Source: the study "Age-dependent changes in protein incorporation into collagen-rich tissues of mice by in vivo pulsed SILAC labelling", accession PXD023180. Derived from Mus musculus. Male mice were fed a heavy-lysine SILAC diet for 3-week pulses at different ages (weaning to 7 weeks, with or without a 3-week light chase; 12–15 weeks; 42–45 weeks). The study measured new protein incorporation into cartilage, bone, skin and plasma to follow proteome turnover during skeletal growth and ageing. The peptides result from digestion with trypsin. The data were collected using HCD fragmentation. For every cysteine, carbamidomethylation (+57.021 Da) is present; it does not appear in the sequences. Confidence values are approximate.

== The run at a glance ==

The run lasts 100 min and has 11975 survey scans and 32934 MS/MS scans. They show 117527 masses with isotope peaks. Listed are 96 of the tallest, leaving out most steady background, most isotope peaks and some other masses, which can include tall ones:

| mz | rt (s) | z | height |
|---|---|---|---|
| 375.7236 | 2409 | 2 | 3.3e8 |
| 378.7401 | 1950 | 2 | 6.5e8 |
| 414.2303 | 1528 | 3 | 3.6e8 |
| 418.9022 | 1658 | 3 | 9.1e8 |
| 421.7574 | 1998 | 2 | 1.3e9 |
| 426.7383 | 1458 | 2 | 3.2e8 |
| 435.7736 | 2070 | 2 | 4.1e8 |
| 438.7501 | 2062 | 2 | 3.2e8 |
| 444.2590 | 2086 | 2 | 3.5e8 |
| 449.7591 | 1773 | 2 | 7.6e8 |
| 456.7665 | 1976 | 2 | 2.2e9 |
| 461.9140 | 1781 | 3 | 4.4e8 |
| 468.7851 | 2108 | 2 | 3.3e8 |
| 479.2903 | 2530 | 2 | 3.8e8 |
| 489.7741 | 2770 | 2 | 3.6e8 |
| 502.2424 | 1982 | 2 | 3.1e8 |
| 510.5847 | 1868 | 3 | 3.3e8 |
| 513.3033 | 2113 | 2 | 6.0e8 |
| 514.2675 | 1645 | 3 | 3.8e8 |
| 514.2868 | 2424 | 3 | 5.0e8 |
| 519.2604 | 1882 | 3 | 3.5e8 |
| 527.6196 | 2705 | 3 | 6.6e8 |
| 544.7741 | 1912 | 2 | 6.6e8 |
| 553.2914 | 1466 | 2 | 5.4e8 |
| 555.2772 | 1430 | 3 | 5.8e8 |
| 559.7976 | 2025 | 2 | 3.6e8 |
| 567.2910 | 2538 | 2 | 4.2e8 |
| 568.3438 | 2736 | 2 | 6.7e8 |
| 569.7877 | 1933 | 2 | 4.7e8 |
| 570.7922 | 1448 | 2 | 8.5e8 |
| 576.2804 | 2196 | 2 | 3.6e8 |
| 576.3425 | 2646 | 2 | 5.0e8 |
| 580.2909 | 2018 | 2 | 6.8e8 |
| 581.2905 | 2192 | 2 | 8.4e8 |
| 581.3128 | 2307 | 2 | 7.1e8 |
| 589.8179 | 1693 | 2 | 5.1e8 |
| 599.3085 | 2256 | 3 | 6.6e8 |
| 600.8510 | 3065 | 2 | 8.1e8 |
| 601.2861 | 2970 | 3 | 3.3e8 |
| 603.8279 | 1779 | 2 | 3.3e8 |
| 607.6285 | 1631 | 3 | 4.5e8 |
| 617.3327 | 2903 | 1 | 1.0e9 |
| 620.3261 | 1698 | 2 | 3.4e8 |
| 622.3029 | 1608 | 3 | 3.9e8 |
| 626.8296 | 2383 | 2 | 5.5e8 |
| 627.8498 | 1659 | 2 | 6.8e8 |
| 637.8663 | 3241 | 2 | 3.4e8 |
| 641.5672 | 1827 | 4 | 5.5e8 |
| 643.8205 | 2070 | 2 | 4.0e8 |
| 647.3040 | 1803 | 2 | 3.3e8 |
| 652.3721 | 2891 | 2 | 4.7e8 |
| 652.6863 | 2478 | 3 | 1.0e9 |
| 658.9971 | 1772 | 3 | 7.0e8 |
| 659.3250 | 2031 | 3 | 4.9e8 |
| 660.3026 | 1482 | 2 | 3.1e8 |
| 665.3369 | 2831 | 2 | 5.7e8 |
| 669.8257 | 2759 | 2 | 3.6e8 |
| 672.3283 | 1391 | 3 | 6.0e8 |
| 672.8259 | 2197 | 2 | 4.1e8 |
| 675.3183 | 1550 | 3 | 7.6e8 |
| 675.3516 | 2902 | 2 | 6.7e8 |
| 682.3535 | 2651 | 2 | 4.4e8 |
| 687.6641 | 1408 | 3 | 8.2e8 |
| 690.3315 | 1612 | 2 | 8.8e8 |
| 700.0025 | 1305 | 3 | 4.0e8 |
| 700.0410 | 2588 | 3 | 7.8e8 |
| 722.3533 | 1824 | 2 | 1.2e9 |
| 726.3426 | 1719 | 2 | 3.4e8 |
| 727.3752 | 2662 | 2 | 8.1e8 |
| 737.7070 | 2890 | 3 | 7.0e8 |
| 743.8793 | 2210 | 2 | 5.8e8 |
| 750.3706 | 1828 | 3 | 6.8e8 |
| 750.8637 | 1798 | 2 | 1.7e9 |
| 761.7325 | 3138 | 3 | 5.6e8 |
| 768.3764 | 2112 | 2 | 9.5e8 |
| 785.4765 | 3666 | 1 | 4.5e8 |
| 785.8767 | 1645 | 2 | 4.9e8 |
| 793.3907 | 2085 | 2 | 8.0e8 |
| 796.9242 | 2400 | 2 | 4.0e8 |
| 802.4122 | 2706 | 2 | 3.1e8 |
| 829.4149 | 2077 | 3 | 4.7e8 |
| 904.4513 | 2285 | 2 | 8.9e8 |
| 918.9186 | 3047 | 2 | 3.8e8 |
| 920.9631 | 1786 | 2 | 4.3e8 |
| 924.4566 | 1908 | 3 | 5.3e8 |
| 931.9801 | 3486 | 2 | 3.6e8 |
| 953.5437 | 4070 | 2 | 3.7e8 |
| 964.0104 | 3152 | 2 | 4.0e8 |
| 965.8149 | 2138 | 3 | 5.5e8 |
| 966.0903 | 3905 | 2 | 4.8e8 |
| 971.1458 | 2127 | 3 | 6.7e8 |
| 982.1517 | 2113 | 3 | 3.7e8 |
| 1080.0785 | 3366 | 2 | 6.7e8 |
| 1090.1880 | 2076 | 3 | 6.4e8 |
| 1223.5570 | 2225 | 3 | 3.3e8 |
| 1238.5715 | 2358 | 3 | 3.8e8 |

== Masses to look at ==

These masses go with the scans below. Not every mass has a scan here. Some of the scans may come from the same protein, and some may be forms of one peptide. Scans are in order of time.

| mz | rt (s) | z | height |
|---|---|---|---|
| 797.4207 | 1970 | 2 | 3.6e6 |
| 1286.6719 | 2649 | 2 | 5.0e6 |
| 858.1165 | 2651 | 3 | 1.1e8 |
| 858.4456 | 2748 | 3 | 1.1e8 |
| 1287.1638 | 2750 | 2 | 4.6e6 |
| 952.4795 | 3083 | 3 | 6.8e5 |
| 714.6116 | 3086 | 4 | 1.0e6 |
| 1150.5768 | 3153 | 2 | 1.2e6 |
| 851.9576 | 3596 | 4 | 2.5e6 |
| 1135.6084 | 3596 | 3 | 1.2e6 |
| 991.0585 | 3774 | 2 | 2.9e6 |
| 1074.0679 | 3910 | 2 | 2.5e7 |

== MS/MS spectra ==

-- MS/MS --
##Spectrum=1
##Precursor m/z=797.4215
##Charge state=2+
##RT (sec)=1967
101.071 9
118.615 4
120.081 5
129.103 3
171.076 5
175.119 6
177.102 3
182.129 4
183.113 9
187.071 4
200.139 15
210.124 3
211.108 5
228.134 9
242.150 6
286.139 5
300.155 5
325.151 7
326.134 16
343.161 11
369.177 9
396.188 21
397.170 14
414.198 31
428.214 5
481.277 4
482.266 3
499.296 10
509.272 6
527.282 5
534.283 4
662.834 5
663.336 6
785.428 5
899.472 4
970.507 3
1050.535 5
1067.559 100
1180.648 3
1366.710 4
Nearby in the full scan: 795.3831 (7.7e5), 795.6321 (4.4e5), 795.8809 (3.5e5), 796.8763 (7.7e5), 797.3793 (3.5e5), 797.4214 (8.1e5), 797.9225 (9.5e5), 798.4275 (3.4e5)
Ion assignments:
175.119  y1
499.296  y4
785.428  y7
899.472  y8
970.507  y9
1067.559  y10
534.283  y10++
1180.648  y11
1366.710  y13
228.134  b2
343.161  b3
414.198  b4
527.282  b5
1050.535  y10-NH3
210.124  b2-H2O
211.108  b2-NH3
325.151  b3-H2O
326.134  b3-NH3
396.188  b4-H2O
397.170  b4-NH3
509.272  b5-H2O
101.071  a1
200.139  a2
187.071  DA internal
286.139  VDA internal
300.155  DAI internal
First choice: QVDAIPANGQTPVQR
Reliability: secure, 99%
Source protein: Fibronectin (Fn1, P11276)

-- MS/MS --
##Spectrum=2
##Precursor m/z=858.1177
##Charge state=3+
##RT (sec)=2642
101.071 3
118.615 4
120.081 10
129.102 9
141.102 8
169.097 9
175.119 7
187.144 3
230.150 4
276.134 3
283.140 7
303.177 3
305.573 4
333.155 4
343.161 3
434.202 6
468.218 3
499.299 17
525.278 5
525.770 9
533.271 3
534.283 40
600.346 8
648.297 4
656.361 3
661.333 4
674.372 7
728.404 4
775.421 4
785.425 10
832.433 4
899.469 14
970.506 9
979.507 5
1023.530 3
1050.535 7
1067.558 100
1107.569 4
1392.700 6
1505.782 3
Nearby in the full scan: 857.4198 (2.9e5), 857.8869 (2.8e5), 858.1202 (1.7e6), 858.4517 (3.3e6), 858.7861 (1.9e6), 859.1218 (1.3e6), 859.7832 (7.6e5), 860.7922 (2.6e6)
Compared with scan 1, the neutral mass is about 978.50 Da heavier. Shared peaks include that scan's y1, y4, y7, y8, y9, y10 and y10++. Shifted by that mass: scan 1's b4 to 1392.700 (b13 here), b5 to 1505.782 (b14 here).
Ion assignments:
175.119  y1
303.177  y2
499.299  y4
600.346  y5
728.404  y6
785.425  y7
899.469  y8
970.506  y9
1067.558  y10
534.283  y10++
230.150  b2
674.372  b6
775.421  b7
832.433  b8
979.507  b9
1107.569  b10
661.333  b12++
1392.700  b13
1505.782  b14
1050.535  y10-NH3
525.278  y10-H2O++
525.770  y10-NH3++
656.361  b6-H2O
141.102  PA-CO internal
169.097  PA internal
276.134  FQ internal
283.140  PAN internal
333.155  GFQ internal
343.161  QVD internal
434.202  TGFQ internal
468.218  PANGQ internal
101.071  imm. Q
120.081  imm. F
First choice: TKTETITGFQVDAIPANGQTPVQR
Reliability: secure, 99%
Source protein: Fibronectin (Fn1, P11276)

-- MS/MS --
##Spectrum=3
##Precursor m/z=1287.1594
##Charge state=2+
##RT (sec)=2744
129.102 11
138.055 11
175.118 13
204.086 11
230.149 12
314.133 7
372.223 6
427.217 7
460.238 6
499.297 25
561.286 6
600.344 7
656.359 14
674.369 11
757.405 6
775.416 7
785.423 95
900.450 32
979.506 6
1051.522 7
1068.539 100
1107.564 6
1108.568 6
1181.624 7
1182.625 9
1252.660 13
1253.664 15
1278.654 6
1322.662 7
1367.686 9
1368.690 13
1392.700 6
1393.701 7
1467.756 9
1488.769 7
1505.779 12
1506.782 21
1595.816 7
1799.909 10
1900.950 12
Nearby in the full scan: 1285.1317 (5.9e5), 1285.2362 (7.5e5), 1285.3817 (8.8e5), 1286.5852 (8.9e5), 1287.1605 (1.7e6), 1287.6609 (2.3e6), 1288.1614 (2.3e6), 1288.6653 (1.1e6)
Relative to scan 2, the neutral mass is about 0.97 Da heavier. Recurring here: that scan's b9, b10, b13, b14, y1, y4, y5 and y7. Shifted by that mass: scan 2's y8 to 900.450, y10 to 1068.539.
Ion assignments:
175.118  y1
499.297  y4
600.344  y5
785.423  y7
900.450  y8
1068.539  y10
1181.624  y11
1252.660  y12
1367.686  y13
230.149  b2
460.238  b4
561.286  b5
674.369  b6
775.416  b7
979.506  b9
1107.564  b10
1392.700  b13
1505.779  b14
1051.522  y10-NH3
656.359  b6-H2O
757.405  b7-H2O
1278.654  prec-NH3++
1108.568  b10 13C
1182.625  y11 13C
1253.664  y12 13C
1368.690  y13 13C
1393.701  b13 13C
1506.782  b14 13C
First choice: TKTETITGFQVDAIPAN(+0.98)GQTPVQR
Reliability: secure, 99%
Source protein: Fibronectin (Fn1, P11276)

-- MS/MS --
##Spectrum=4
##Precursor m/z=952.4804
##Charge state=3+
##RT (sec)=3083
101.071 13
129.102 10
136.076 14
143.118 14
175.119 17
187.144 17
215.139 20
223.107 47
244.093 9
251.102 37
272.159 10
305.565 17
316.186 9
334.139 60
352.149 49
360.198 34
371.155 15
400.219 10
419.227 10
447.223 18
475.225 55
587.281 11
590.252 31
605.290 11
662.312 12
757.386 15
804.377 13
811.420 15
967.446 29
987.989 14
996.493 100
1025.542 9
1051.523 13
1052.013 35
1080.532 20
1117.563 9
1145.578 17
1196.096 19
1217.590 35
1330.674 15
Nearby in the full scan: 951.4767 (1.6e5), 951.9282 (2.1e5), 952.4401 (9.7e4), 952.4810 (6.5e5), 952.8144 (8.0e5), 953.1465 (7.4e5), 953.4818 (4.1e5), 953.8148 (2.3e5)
Ion assignments:
175.119  y1
360.198  y3
475.225  y4
590.252  y5
804.377  y7
967.446  y8
1080.532  y9
1217.590  y10
1330.674  y11
811.420  y13++
996.493  y17++
1145.578  y20++
1196.096  y21++
251.102  b2
352.149  b3
987.989  y17-NH3++
1051.523  y18-H2O++
1052.013  y18-NH3++
334.139  b3-H2O
447.223  b4-H2O
605.290  b6-H2O
223.107  a2
187.144  TI-CO internal
215.139  TI internal
272.159  ITG internal
316.186  TIT internal
371.155  PGTD internal
400.219  TGLQ internal
662.312  PGTDYK internal
101.071  imm. Q
136.076  imm. Y
First choice: SYTITGLQPGTDYKIHLYTLN(+0.98)DNAR
Reliability: secure, 99%
Source protein: Fibronectin (Fn1, P11276)

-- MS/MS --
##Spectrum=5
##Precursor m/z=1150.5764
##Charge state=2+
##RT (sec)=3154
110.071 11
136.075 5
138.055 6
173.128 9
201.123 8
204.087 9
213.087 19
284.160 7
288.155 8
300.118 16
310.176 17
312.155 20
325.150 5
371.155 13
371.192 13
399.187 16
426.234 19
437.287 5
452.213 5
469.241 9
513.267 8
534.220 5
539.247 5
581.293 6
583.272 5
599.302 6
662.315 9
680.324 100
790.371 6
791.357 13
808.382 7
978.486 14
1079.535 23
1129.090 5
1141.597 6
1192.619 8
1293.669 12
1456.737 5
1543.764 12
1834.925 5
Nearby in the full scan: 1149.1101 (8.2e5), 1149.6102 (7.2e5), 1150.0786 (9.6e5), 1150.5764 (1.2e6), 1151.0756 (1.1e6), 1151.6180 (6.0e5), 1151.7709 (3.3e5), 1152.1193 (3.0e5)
Ion assignments:
310.176  y2
583.272  y5
680.324  y6
808.382  y7
978.486  y9
1079.535  y10
1192.619  y11
1293.669  y12
1456.737  y13
1543.764  y14
201.123  b2
288.155  b3
599.302  b6
662.315  y6-H2O
790.371  y7-H2O
791.357  y7-NH3
581.293  b6-H2O
173.128  a2
213.087  PD internal
300.118  SPD internal
312.155  PDV internal
371.155  PGTD internal
399.187  SPDV internal
534.220  PGTDY internal
136.075  imm. Y
First choice: SISPDVRSYTITGLQPGTDYK with an M+2 precursor
Reliability: probable, 90%
Source protein: Fibronectin (Fn1, P11276)

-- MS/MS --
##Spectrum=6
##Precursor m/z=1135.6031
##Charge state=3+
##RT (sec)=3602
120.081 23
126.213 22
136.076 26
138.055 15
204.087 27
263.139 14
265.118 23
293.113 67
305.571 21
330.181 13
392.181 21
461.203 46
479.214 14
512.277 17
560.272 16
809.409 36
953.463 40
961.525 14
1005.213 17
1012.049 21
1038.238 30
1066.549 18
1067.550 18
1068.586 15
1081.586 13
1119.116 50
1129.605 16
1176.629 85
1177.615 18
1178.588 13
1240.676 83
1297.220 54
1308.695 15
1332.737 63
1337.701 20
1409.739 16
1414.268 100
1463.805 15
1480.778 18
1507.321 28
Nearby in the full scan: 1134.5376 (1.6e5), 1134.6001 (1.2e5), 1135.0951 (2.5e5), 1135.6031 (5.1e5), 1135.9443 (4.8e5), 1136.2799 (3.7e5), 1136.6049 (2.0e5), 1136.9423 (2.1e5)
Ion assignments:
961.525  y18++
1012.049  y19++
1068.586  y20++
1119.116  y21++
1176.629  y22++
1240.676  y23++
1297.220  y24++
1332.737  y25++
1414.268  y26++
1463.805  y27++
1507.321  y28++
1005.213  y28+++
1038.238  y29+++
293.113  b2
392.181  b3
479.214  b4
461.203  b4-H2O
560.272  b5-H2O
265.118  a2
1129.605  prec-H2O+++
263.139  VY internal
136.076  imm. Y
First choice: YEVSVYALKDTLTSRPAQGVITTLENVSPPR
Reliability: probable, 90%
Source protein: Fibronectin (Fn1, P11276)

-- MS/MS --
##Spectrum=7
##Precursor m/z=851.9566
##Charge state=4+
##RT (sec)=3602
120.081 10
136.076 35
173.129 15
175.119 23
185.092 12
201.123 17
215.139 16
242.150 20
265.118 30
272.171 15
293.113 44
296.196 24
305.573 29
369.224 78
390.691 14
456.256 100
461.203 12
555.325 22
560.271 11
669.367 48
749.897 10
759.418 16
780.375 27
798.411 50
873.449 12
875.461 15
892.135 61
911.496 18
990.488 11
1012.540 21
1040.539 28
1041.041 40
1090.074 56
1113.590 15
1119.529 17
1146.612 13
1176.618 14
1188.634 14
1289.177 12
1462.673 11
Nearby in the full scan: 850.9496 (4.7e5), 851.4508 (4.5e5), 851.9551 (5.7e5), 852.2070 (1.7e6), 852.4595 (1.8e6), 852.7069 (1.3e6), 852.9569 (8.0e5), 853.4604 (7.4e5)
Ion assignments:
175.119  y1
272.171  y2
369.224  y3
456.256  y4
555.325  y5
669.367  y6
798.411  y7
911.496  y8
1012.540  y9
1113.590  y10
1176.618  y22++
293.113  b2
1040.539  b19++
1090.074  b20++
1146.612  b21++
461.203  b4-H2O
560.271  b5-H2O
1188.634  b22-NH3++
265.118  a2
185.092  SP internal
215.139  TL internal
136.076  imm. Y
1041.041  b19++ 13C
First choice: YEVSVYALKDTLTSRPAQGVITTLENVSPPR
Reliability: probable, 90%
Source protein: Fibronectin (Fn1, P11276)

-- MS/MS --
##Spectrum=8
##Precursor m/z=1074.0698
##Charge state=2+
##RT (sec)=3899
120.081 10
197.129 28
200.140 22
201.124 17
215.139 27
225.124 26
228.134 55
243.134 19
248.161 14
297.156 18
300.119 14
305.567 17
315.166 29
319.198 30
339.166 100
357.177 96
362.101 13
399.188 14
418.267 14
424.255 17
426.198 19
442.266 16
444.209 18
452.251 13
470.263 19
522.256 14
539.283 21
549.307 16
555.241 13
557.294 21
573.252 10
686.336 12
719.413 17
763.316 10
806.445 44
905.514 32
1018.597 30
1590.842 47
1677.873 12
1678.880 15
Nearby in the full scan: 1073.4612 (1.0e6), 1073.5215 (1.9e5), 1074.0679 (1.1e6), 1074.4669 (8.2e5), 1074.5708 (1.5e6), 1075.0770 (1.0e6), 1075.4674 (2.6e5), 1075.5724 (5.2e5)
Ion assignments:
248.161  y2
319.198  y3
418.267  y4
549.307  y5
719.413  y7
806.445  y8
905.514  y9
1018.597  y10
1590.842  y16
1677.873  y17
243.134  b2
357.177  b3
470.263  b4
557.294  b5
225.124  b2-H2O
339.166  b3-H2O
452.251  b4-H2O
539.283  b5-H2O
215.139  a2
442.266  a4
200.140  IN-CO internal
201.124  LS internal
228.134  IN internal
297.156  NLS-H2O internal
300.119  SPD internal
315.166  NLS internal
573.252  PDSSSV internal
1678.880  y17 13C
First choice: EINLSPDSSSVIVSGLMVATK
Reliability: secure, 99%
Source protein: Fibronectin (Fn1, P11276)

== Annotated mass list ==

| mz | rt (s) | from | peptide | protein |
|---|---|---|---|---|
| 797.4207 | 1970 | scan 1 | QVDAIPANGQTPVQR | Fn1 |
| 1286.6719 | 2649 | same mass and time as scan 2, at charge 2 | TKTETITGFQVDAIPANGQTPVQR | Fn1 |
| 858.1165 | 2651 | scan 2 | TKTETITGFQVDAIPANGQTPVQR | Fn1 |
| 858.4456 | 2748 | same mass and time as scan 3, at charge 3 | TKTETITGFQVDAIPAN(+0.98)GQTPVQR | Fn1 |
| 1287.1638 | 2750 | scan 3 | TKTETITGFQVDAIPAN(+0.98)GQTPVQR | Fn1 |
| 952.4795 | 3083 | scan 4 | SYTITGLQPGTDYKIHLYTLN(+0.98)DNAR | Fn1 |
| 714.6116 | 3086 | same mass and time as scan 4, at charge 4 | SYTITGLQPGTDYKIHLYTLN(+0.98)DNAR | Fn1 |
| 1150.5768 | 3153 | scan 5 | SISPDVRSYTITGLQPGTDYK with an M+2 precursor | Fn1 |
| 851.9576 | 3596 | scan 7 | YEVSVYALKDTLTSRPAQGVITTLENVSPPR | Fn1 |
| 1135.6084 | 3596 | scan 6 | YEVSVYALKDTLTSRPAQGVITTLENVSPPR | Fn1 |
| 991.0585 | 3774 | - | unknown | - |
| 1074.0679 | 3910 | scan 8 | EINLSPDSSSVIVSGLMVATK | Fn1 |

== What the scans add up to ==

- Scans 1, 2, 3, 4, 5, 6, 7 and 8: 6 peptides of Fibronectin (Fn1, P11276). These scans cover residues 1857-1908 and 1926-1981 of its 2477 residues.